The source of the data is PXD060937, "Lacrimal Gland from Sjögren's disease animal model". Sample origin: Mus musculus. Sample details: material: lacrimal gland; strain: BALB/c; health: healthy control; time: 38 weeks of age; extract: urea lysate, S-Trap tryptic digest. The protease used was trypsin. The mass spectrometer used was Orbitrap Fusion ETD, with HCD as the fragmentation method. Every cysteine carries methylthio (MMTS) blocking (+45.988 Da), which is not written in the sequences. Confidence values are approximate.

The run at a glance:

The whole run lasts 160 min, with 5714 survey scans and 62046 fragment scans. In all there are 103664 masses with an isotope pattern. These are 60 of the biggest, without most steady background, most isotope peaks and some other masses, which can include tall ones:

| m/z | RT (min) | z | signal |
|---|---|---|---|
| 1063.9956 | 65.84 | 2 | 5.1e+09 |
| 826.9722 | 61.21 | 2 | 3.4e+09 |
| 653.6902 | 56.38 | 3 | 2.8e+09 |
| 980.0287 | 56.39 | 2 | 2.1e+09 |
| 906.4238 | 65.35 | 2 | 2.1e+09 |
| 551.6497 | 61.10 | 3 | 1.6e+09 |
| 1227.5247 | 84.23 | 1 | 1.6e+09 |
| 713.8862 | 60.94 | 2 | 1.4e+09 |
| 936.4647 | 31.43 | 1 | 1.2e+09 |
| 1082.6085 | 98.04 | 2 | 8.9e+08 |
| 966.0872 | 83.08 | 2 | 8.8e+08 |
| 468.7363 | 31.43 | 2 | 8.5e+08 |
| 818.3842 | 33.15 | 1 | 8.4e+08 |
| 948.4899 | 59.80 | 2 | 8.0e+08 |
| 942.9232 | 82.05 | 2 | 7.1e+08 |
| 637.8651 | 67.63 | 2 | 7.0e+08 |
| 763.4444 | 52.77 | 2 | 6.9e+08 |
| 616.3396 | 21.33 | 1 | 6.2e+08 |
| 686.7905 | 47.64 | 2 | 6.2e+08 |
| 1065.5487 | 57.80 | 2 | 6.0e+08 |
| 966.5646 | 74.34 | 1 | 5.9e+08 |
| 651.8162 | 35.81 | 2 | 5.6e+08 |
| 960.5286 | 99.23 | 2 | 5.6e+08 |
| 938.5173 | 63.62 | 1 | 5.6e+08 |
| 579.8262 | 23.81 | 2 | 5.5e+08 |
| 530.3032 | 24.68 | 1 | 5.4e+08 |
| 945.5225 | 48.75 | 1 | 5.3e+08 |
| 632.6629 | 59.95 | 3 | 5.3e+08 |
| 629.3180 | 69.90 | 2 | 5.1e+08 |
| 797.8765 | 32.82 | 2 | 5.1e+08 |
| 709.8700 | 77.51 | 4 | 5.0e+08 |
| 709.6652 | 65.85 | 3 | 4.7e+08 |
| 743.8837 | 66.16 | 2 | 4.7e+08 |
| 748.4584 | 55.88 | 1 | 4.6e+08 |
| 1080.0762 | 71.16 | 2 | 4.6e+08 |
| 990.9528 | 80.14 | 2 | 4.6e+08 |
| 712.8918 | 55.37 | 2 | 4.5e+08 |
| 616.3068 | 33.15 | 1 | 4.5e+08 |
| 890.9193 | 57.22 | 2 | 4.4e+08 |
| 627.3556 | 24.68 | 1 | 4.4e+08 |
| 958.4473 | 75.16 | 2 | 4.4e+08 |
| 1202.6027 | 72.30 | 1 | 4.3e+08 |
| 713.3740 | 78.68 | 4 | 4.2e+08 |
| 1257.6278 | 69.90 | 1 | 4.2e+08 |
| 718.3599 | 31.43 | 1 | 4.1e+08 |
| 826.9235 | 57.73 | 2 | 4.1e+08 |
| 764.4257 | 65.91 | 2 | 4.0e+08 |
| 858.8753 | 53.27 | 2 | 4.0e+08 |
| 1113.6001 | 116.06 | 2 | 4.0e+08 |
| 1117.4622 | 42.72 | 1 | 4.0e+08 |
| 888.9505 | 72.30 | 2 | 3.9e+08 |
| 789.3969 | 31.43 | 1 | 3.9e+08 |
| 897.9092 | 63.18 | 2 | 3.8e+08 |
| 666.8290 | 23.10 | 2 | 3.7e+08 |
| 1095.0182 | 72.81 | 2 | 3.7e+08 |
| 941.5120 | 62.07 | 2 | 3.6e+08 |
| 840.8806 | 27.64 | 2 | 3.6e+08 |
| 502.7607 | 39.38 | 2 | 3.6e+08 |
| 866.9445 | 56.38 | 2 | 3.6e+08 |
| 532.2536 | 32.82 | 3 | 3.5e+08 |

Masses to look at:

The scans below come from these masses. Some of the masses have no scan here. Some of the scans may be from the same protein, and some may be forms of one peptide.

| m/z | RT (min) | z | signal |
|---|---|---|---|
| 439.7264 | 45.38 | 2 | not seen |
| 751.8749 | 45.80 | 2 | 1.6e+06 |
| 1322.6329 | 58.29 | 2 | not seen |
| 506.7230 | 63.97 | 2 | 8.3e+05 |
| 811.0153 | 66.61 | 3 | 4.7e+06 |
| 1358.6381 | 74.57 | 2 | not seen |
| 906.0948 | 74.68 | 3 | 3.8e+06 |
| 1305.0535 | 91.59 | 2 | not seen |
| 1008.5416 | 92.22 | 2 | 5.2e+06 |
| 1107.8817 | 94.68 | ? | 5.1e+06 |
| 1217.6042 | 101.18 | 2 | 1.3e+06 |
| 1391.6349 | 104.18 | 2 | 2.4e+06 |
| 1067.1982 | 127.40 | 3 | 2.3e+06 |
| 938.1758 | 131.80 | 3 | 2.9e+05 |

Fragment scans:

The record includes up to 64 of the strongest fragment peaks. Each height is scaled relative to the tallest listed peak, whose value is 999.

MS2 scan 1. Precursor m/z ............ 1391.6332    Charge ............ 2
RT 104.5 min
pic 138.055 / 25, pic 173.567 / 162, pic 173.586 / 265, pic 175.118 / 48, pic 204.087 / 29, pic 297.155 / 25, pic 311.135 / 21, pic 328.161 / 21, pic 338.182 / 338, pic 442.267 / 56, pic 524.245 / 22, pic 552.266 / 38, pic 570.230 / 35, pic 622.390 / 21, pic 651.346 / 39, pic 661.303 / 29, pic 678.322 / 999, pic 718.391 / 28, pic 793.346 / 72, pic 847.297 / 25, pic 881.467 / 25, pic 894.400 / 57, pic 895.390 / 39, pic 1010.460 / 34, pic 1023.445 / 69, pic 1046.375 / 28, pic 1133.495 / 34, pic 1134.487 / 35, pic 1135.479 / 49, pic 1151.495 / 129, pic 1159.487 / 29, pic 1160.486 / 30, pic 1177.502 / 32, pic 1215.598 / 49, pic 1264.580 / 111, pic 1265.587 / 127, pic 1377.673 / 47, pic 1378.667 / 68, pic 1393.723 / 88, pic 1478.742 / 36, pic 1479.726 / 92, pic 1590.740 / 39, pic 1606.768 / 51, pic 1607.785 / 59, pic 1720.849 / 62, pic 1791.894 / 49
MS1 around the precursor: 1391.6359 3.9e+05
Ion assignments: 175.118 -> y1 +R; 338.182 -> y2 +Y; 524.245 -> y4 +AD; 678.322 -> y6 +PG; 793.346 -> y7 +D; 894.400 -> y8 +T; 1023.445 -> y9 +E; 1151.495 -> y10 +Q; 1264.580 -> y11 +I; 1377.673 -> y12 +L; 1606.768 -> y14 +QT; 661.303 -> y6-NH3; 1133.495 -> y10-H2O; 1134.487 -> y10-NH3; 570.230 -> b6-NH3; 847.297 -> b8-NH3; 1046.375 -> b10-NH3; 1159.487 -> b11-NH3; 328.161 -> internal QQA; 1160.486 -> b11-NH3 M+1; 1265.587 -> y11 M+1; 1378.667 -> y12 M+1
Ranking: {"GNLGMNCQQALQTLIQETDPGADYR": "firm, 99%"}

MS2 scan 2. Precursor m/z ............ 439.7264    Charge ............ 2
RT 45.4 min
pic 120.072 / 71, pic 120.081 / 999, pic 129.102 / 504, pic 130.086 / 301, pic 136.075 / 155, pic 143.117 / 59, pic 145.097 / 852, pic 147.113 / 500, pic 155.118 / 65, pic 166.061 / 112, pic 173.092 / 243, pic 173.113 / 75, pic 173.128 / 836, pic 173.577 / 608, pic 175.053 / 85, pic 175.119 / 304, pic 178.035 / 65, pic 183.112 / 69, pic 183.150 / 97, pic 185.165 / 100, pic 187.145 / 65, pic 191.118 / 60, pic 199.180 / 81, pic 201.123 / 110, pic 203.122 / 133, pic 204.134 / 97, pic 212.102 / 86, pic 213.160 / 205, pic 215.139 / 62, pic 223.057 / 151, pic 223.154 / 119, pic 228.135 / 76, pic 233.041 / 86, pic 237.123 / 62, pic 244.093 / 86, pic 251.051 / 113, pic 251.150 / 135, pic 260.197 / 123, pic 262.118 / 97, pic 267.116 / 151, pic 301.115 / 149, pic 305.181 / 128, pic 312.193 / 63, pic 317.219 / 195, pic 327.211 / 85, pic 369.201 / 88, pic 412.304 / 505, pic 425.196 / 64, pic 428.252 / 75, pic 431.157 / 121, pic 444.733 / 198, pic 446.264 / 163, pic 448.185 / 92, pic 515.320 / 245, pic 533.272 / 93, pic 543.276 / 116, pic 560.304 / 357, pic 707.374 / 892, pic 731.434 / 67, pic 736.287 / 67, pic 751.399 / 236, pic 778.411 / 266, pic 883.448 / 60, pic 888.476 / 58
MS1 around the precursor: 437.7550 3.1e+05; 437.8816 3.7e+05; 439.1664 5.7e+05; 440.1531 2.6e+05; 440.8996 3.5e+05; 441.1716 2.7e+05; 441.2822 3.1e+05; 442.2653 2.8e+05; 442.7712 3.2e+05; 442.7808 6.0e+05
Ion assignments: 147.113 -> y1 +K; 204.134 -> y2 +G; 305.181 -> y3 +T; 515.320 -> y5 +PL; 251.051 -> b2 +CT; 129.102 -> y1-H2O; 130.086 -> y1-NH3; 201.123 -> y4-NH3++; 233.041 -> b2-H2O; 223.057 -> a2
Ranking: {"CTLPLTGK": "good, 90%"}

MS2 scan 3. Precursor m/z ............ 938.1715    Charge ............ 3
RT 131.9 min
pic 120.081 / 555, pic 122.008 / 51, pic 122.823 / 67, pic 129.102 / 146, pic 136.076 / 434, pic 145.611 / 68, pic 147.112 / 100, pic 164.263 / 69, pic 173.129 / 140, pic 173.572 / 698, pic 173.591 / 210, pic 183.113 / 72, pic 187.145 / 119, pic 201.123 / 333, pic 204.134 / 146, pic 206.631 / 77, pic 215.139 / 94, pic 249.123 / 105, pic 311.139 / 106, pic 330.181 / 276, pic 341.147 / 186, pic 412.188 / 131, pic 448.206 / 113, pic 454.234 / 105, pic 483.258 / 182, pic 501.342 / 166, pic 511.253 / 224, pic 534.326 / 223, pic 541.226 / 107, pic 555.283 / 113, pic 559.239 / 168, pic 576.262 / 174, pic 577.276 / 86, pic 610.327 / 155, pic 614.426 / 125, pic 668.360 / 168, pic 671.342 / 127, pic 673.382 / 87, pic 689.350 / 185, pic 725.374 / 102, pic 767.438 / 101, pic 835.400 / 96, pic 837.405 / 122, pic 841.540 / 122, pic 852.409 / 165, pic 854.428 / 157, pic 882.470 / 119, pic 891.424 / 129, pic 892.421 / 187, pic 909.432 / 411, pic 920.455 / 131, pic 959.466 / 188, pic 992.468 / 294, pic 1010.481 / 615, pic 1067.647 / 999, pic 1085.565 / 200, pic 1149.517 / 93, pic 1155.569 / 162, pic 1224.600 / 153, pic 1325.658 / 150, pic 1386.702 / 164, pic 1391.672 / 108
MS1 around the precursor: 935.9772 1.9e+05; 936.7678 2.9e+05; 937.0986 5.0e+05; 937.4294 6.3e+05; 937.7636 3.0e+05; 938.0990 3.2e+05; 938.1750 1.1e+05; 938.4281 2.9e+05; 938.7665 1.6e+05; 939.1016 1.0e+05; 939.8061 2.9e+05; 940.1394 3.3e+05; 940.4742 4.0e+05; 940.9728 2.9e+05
Ion assignments: 147.112 -> y1 +K; 187.145 -> y3++ +LL; 501.342 -> y5 +GA; 614.426 -> y6 +I; 841.540 -> y8 +NL; 1067.647 -> y10 +PE; 534.326 -> y10++; 129.102 -> y1-H2O; 201.123 -> a2; 341.147 -> internal PEN; 454.234 -> internal IPEN; 120.081 -> imm. F
Ranking: {"DIPN(+0.98)GATLLVGGFGLCGIPENLIGALLK": "tentative, 50%", "DIPNGATLLVGGFGLCGIPENLIGALLK via the M+1 peak": "speculative, 10%"}
A deamidated peptide is hard to tell from a heavier isotope of the unmodified one.

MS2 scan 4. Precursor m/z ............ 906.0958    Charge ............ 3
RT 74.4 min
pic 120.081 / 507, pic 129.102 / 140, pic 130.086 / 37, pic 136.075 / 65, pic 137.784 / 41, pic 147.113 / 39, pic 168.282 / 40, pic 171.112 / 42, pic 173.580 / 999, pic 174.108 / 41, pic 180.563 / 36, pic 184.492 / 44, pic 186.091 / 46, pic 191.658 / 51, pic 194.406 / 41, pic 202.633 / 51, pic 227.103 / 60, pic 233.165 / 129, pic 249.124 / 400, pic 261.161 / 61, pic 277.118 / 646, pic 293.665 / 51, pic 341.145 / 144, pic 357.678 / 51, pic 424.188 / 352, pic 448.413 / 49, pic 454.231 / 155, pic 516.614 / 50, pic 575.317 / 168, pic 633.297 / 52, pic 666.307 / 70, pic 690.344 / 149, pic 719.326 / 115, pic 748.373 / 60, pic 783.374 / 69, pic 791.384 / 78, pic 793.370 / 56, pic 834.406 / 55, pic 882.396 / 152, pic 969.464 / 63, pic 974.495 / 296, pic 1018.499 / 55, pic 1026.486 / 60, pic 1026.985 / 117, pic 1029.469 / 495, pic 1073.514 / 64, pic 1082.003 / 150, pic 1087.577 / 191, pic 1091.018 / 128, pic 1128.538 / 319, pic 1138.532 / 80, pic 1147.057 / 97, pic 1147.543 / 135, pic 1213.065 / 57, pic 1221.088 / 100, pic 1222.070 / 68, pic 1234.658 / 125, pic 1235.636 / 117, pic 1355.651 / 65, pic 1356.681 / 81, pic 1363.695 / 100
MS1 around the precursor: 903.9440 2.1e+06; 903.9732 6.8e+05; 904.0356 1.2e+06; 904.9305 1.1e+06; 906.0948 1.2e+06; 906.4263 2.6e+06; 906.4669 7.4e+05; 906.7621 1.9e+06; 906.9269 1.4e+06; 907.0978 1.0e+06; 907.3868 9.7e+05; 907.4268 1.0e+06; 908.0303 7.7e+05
Ion assignments: 147.113 -> y1 +K; 575.317 -> y5; 690.344 -> y6 +D; 974.495 -> y9 +GNL; 1087.577 -> y10 +L; 1234.658 -> y11 +F; 1363.695 -> y12 +E; 1026.486 -> y19++; 1147.057 -> y21++ +IQ; 277.118 -> b2 +FE; 424.188 -> b3 +F; 129.102 -> y1-H2O; 130.086 -> y1-NH3; 1082.003 -> y20-NH3++; 1138.532 -> y21-NH3++; 249.124 -> a2; 171.112 -> internal LG; 233.165 -> internal FI-CO; 261.161 -> internal FI; 120.081 -> imm. F; 1026.985 -> y19++ M+1
Ranking: {"FEFIQDESGGDKEFLGNLDNNSLK": "good, 90%"}

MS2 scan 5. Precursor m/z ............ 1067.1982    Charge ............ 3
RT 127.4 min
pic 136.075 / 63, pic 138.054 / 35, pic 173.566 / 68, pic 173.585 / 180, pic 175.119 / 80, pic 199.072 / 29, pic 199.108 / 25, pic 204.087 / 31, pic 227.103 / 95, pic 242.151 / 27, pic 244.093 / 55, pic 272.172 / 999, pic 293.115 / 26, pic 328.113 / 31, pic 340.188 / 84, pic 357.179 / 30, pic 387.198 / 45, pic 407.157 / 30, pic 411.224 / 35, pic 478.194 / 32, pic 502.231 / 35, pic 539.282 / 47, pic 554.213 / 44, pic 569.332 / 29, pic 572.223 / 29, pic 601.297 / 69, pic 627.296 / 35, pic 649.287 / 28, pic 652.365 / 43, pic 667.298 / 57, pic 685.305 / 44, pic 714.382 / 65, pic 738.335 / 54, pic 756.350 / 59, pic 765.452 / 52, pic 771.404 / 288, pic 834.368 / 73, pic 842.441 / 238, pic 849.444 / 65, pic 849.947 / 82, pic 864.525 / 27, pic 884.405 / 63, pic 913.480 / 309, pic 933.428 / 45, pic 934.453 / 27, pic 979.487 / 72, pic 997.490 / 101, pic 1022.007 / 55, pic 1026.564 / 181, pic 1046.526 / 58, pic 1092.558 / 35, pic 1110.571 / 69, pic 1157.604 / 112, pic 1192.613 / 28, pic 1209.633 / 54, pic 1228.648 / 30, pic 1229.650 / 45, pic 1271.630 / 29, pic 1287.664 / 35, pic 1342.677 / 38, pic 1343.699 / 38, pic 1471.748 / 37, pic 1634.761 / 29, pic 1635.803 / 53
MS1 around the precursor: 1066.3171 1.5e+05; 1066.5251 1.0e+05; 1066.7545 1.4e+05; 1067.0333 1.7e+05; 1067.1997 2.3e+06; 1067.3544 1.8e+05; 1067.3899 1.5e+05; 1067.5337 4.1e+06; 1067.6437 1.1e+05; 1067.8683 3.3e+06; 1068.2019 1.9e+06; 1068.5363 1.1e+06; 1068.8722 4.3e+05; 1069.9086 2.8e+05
Ion assignments: 175.119 -> y1 +R; 272.172 -> y2 +P; 387.198 -> y3 +D; 502.231 -> y4 +D; 601.297 -> y5 +V; 714.382 -> y6 +L; 771.404 -> y7 +G; 842.441 -> y8 +A; 913.480 -> y9 +A; 1026.564 -> y10 +I; 1157.604 -> y11 +M; 1228.648 -> y12 +A; 1342.677 -> y13 +N; 1471.748 -> y14 +E; 1634.761 -> y15 +Y; 572.223 -> b5; 685.305 -> b6 +L; 756.350 -> b7 +A; 884.405 -> b8 +Q; 997.490 -> b9 +L; 1110.571 -> b10 +L; 1209.633 -> b11 +V; 199.072 -> b2-H2O; 328.113 -> b3-H2O; 554.213 -> b5-H2O; 667.298 -> b6-H2O; 738.335 -> b7-H2O; 979.487 -> b9-H2O; 1092.558 -> b10-H2O; 1192.613 -> b11-NH3; 199.108 -> internal EP-CO; 227.103 -> internal EP; 242.151 -> internal QL; 244.093 -> internal DQ; 293.115 -> internal YE; 340.188 -> internal PEL; 357.179 -> internal DQI; 407.157 -> internal YEN; 411.224 -> internal PELA; 478.194 -> internal YENA; 539.282 -> internal PELAQ; 136.075 -> imm. Y; 1229.650 -> y12 M+1
Ranking: {"ESEPELAQLLVDQIYENAMIAAGLVDDPR": "firm, 99%"}

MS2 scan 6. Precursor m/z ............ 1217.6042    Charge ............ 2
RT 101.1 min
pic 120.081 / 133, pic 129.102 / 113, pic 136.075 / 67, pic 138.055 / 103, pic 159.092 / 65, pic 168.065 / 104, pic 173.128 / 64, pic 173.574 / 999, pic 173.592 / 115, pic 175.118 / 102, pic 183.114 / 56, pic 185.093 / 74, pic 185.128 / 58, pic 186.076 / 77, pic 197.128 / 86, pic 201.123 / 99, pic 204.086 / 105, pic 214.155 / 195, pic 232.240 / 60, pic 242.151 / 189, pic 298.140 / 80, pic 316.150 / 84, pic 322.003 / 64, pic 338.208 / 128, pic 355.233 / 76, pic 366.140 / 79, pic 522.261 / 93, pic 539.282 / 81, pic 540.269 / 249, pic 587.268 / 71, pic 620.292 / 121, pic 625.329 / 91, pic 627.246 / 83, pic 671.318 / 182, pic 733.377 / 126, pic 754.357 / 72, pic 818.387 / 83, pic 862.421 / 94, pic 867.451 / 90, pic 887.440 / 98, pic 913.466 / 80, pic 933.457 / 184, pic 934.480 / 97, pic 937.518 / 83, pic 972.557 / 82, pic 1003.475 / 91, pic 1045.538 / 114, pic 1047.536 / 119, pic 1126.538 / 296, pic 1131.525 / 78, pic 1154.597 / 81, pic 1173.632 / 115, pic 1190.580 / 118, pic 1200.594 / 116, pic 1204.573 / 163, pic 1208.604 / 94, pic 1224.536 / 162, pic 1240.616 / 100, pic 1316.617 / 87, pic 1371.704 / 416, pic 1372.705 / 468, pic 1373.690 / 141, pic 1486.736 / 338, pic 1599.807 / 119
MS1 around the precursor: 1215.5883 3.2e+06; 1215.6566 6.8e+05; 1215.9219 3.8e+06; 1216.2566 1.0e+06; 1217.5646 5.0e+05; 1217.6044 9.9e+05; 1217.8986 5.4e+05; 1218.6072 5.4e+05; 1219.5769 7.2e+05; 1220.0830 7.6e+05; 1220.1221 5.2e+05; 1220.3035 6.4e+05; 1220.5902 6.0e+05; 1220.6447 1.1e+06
Ion assignments: 620.292 -> y5; 733.377 -> y6 +L; 862.421 -> y7 +E; 933.457 -> y8 +A; 1371.704 -> y12; 1486.736 -> y13 +D; 1599.807 -> y14 +I; 242.151 -> b2 +QI; 355.233 -> b3 +L; 129.102 -> y1-H2O; 338.208 -> b3-NH3; 539.282 -> b5-H2O; 540.269 -> b5-NH3; 818.387 -> b7-NH3; 214.155 -> a2; 1208.604 -> precursor-H2O++; 298.140 -> internal LSD-H2O; 316.150 -> internal LSD; 120.081 -> imm. F; 1372.705 -> y12 M+1
Ranking: {"QILSDMFIDPDLLAELSEEQK": "good, 90%"}

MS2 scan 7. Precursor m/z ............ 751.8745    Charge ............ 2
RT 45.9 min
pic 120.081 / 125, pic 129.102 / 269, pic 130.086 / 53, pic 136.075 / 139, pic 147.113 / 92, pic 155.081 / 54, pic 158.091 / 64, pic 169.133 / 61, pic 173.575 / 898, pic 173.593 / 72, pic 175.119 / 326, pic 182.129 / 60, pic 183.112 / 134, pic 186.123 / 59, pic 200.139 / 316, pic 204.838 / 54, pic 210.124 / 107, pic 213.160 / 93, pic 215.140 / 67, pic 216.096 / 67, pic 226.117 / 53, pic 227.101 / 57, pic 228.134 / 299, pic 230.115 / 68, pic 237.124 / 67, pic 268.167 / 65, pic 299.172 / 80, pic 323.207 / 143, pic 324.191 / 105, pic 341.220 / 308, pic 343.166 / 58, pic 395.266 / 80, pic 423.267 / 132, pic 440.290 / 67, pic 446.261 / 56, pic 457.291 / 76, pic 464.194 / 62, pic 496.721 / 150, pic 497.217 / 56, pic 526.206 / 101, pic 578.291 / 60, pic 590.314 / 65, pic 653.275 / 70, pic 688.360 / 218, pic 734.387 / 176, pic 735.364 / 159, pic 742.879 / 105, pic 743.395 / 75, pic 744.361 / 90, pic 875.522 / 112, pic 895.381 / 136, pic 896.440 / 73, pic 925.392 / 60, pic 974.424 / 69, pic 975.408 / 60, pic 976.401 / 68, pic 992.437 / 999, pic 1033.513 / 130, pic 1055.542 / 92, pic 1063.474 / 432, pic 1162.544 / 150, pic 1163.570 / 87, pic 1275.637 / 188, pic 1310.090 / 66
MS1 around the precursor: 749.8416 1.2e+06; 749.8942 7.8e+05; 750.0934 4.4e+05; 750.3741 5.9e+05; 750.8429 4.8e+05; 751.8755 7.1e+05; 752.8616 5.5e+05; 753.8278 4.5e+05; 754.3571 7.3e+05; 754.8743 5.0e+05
Ion assignments: 147.113 -> y1 +K; 653.275 -> y7; 895.381 -> y10 +GNA; 992.437 -> y11 +P; 496.721 -> y11++; 1063.474 -> y12 +A; 1162.544 -> y13 +V; 1275.637 -> y14 +L; 228.134 -> b2 +QV; 341.220 -> b3 +L; 440.290 -> b4 +V; 129.102 -> y1-H2O; 130.086 -> y1-NH3; 974.424 -> y11-H2O; 975.408 -> y11-NH3; 210.124 -> b2-H2O; 323.207 -> b3-H2O; 324.191 -> b3-NH3; 423.267 -> b4-NH3; 200.139 -> a2; 742.879 -> precursor-H2O++; 155.081 -> internal PG; 213.160 -> internal VL; 230.115 -> internal AGT; 268.167 -> internal VAP
Ranking: {"QVLVAPGNAGTACAGK": "good, 90%"}

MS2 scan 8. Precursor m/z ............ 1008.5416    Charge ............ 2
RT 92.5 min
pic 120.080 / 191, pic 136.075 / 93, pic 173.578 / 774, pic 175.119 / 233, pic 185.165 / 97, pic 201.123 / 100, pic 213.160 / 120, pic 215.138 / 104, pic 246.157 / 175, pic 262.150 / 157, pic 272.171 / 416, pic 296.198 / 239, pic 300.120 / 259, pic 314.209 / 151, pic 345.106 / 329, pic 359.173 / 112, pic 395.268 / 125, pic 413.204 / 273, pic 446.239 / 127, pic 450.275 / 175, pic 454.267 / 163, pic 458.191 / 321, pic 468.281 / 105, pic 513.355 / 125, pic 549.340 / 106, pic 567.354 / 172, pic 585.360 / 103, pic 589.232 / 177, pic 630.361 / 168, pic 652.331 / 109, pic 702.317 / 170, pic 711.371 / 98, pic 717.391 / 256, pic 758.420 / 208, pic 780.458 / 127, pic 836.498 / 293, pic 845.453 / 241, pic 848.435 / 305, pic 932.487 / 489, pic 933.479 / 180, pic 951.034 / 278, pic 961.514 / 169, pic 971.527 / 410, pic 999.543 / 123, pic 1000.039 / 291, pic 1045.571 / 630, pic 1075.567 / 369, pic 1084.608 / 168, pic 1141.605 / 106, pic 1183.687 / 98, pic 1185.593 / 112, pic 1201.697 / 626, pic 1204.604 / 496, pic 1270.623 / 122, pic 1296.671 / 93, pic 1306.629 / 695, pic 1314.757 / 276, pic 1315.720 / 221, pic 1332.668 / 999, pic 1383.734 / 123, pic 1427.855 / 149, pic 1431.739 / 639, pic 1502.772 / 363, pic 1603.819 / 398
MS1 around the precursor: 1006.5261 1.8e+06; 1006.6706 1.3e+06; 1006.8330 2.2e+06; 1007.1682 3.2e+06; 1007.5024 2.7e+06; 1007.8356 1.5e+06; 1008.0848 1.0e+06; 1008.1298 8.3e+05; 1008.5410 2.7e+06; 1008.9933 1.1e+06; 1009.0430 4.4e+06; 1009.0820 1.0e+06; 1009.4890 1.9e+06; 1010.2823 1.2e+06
Ion assignments: 175.119 -> y1 +R; 246.157 -> y2 +A; 446.239 -> y4 +AE; 630.361 -> y6 +AL; 717.391 -> y7 +S; 848.435 -> y8 +M; 961.514 -> y9 +L; 1075.567 -> y10 +N; 1204.604 -> y11 +E; 1332.668 -> y12 +Q; 1431.739 -> y13 +V; 1502.772 -> y14 +A; 1603.819 -> y15 +T; 213.160 -> b2 +VL; 314.209 -> b3 +T; 585.360 -> b6 +VTA; 296.198 -> b3-H2O; 395.268 -> b4-H2O; 567.354 -> b6-H2O; 185.165 -> a2; 999.543 -> precursor-H2O++; 1000.039 -> precursor-NH3++
Ranking: {"VLTVTAVQENLMSALAEAR": "firm, 99%"}

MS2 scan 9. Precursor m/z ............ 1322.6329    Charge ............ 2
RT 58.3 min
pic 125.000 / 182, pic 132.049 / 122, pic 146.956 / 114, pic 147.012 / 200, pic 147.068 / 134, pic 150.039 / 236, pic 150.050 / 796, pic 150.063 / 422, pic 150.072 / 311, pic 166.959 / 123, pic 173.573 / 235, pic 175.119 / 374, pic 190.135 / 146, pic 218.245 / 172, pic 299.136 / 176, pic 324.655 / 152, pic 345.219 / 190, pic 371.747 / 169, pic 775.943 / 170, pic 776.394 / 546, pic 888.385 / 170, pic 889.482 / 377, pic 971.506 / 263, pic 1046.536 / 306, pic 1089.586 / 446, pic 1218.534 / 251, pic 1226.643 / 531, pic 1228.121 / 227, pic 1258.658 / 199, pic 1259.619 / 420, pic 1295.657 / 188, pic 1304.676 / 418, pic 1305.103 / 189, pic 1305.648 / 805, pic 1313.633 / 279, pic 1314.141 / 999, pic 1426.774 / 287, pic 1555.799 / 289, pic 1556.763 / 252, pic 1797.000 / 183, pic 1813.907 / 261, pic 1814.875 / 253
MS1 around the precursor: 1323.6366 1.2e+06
Ion assignments: 175.119 -> y1 +R; 345.219 -> y3 +AV; 776.394 -> y7; 889.482 -> y8 +I; 1089.586 -> y10 +SI; 1226.643 -> y11 +H; 1426.774 -> y13 +SL; 1555.799 -> y14 +E; 1813.907 -> y16 +EE; 971.506 -> y17++ +K; 1218.534 -> b11; 299.136 -> b3-H2O; 1313.633 -> precursor-H2O++; 1314.141 -> precursor-NH3++
Ranking: {"STQAAEDKEEESLHSIISNTEAVR": "good, 90%"}

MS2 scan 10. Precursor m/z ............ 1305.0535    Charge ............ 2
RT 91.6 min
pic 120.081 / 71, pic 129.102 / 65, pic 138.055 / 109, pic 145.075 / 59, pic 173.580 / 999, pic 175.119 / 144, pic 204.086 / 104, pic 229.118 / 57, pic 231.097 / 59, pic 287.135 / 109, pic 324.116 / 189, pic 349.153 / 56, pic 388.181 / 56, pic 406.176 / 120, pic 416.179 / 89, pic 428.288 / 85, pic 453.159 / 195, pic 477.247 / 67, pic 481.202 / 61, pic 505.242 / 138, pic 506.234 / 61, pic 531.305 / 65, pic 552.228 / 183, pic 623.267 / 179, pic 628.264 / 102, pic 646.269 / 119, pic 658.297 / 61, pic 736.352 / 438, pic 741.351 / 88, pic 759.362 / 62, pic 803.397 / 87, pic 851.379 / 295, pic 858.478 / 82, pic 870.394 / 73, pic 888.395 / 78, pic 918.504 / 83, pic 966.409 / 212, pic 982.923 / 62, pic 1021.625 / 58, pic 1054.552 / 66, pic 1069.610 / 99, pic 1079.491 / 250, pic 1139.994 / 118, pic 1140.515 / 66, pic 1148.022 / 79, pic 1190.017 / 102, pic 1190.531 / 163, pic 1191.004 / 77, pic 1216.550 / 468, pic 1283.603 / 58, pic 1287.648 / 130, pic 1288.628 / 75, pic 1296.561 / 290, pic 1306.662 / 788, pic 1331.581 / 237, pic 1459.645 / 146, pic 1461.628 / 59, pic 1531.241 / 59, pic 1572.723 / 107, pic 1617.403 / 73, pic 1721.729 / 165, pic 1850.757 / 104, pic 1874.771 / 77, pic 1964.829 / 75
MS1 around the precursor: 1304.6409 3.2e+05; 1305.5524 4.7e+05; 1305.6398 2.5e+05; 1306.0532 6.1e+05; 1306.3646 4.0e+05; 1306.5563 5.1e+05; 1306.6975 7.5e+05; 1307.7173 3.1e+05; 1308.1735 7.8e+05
Ion assignments: 175.119 -> y1 +R; 324.116 -> y2 +C; 453.159 -> y3 +E; 552.228 -> y4 +V; 623.267 -> y5 +A; 736.352 -> y6 +L; 851.379 -> y7 +D; 966.409 -> y8 +D; 1079.491 -> y9 +L; 1216.550 -> y10 +H; 1331.581 -> y11 +D; 1459.645 -> y12 +Q; 1572.723 -> y13 +L; 1721.729 -> y14 +C; 1850.757 -> y15 +E; 1190.017 -> y20++; 231.097 -> b2 +TE; 646.269 -> b6; 759.362 -> b7 +L; 888.395 -> b8 +E; 628.264 -> b6-H2O; 741.351 -> b7-H2O; 870.394 -> b8-H2O; 1296.561 -> precursor-NH3++; 229.118 -> internal LD; 287.135 -> internal TGQ; 416.179 -> internal ETGQ
Ranking: {"TETGQELECLQDHLDDLAVECR": "firm, 99%"}

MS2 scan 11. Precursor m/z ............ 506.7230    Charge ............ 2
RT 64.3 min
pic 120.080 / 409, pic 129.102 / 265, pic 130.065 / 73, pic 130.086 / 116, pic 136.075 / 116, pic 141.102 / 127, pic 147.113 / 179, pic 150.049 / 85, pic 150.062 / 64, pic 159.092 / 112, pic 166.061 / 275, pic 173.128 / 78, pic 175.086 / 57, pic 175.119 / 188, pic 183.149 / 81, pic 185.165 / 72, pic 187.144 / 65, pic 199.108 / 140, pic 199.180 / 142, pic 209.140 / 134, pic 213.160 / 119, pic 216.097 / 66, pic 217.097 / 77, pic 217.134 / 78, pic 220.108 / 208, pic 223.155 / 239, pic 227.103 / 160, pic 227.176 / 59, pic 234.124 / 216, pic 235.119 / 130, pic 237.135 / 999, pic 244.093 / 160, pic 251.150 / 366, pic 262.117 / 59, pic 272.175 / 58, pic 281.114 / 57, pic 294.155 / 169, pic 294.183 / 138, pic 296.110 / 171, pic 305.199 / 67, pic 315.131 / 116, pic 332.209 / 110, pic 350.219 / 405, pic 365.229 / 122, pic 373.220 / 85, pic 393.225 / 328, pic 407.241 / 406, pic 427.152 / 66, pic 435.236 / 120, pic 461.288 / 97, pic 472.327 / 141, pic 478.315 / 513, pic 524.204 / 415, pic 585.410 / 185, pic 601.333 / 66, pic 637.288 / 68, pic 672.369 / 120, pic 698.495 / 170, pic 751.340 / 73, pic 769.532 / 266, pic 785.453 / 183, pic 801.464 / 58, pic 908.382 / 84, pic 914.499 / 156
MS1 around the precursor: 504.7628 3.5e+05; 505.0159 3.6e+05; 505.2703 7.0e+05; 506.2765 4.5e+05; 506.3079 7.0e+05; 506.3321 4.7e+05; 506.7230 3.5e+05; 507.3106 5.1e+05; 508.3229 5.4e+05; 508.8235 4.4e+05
Ion assignments: 147.113 -> y1 +K; 296.110 -> y2 +C; 427.152 -> y3 +M; 524.204 -> y4 +P; 637.288 -> y5 +L; 751.340 -> y6 +N; 262.117 -> b2 +NF; 129.102 -> y1-H2O; 130.086 -> y1-NH3; 234.124 -> a2; 120.080 -> imm. F
Ranking: {"NFNLPMCK": "firm, 99%"}

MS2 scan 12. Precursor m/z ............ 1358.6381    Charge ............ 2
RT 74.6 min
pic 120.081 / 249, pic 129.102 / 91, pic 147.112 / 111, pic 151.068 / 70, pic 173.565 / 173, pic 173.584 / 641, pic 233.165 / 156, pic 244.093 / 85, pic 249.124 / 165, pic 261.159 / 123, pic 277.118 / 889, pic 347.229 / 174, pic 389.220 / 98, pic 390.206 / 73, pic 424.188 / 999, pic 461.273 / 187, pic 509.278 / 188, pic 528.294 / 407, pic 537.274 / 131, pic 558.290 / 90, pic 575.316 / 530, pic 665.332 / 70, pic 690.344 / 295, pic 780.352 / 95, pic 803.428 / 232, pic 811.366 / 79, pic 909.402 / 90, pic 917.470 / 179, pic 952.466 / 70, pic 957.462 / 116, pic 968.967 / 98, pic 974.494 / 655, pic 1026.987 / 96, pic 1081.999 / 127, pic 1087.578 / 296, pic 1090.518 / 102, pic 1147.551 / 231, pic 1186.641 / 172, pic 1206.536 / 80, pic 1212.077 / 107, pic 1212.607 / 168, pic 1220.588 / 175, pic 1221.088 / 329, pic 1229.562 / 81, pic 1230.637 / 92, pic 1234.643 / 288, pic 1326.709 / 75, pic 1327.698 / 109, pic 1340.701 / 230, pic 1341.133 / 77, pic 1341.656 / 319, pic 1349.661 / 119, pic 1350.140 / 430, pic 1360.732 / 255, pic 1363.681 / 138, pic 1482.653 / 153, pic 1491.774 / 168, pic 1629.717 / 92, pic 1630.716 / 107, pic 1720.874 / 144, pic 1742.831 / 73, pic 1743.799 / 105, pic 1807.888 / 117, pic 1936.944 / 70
The same neutral mass as scan 4, at another charge and at about the same time. The peaks in common include scan 4's b3, y1, y5, y6, y9, y10, y11 and y12.
Ion assignments: 147.112 -> y1 +K; 347.229 -> y3 +SL; 461.273 -> y4 +N; 575.316 -> y5 +N; 690.344 -> y6 +D; 803.428 -> y7 +L; 917.470 -> y8 +N; 974.494 -> y9 +G; 1087.578 -> y10 +L; 1234.643 -> y11 +F; 1363.681 -> y12 +E; 1491.774 -> y13 +K; 1720.874 -> y16 +GGD; 1807.888 -> y17 +S; 1936.944 -> y18 +E; 968.967 -> y18++; 1090.518 -> y20++ +QD; 1220.588 -> y22++ +FI; 277.118 -> b2 +FE; 424.188 -> b3 +F; 537.274 -> b4 +I; 665.332 -> b5 +Q; 780.352 -> b6 +D; 909.402 -> b7 +E; 1482.653 -> b13; 1629.717 -> b14 +F; 129.102 -> y1-H2O; 558.290 -> y5-NH3; 957.462 -> y9-NH3; 1081.999 -> y20-NH3++; 1212.077 -> y22-NH3++; 249.124 -> a2; 509.278 -> a4; 1350.140 -> precursor-NH3++; 233.165 -> internal FI-CO; 244.093 -> internal QD; 261.159 -> internal FI; 389.220 -> internal FIQ; 390.206 -> internal EFI; 120.081 -> imm. F; 1221.088 -> y22++ M+1; 1630.716 -> b14 M+1
Ranking: {"FEFIQDESGGDKEFLGNLDNNSLK": "firm, 99%"}

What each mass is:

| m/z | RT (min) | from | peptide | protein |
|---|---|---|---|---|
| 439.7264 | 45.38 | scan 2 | CTLPLTGK | Oxct1 |
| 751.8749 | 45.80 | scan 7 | QVLVAPGNAGTACAGK | Gart |
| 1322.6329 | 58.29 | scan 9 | STQAAEDKEEESLHSIISNTEAVR | Trap1 |
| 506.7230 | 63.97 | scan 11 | NFNLPMCK | Oxct1 |
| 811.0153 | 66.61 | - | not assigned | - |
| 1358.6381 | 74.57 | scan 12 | FEFIQDESGGDKEFLGNLDNNSLK | Mfge8 |
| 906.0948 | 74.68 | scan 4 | FEFIQDESGGDKEFLGNLDNNSLK | Mfge8 |
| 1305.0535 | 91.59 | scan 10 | TETGQELECLQDHLDDLAVECR | Glg1 |
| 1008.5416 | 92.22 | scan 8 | VLTVTAVQENLMSALAEAR | Gart |
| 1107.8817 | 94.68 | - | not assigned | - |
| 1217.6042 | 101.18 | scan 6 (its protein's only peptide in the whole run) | QILSDMFIDPDLLAELSEEQK | Sh2d4a (rests on one peptide) |
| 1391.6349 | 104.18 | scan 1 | GNLGMNCQQALQTLIQETDPGADYR | Glg1 |
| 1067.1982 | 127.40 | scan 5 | ESEPELAQLLVDQIYENAMIAAGLVDDPR | Trap1 |
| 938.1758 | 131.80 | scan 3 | DIPN(+0.98)GATLLVGGFGLCGIPENLIGALLK (only a guess) | Oxct1, if the peptide is right |

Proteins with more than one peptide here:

- Scans 1 and 10: 2 peptides of Golgi apparatus protein 1 (Glg1, Q61543). These scans cover residues 470-494 and 647-668 of its 1175 residues.
- Scans 2 and 11: 2 peptides of Succinyl-CoA:3-ketoacid coenzyme A transferase 1, mitochondrial (Oxct1, Q9D0K2). These scans cover residues 229-236 and 456-463 of its 520 residues. Scan 3 may belong here too.
- Scans 5 and 9: 2 peptides of Heat shock protein 75 kDa, mitochondrial (Trap1, Q9CQN1). These scans cover residues 61-84 and 661-689 of its 706 residues.
- Scans 7 and 8: 2 peptides of Trifunctional purine biosynthetic protein adenosine-3 (Gart, Q64737). These scans cover residues 29-44 and 386-404 of its 1010 residues.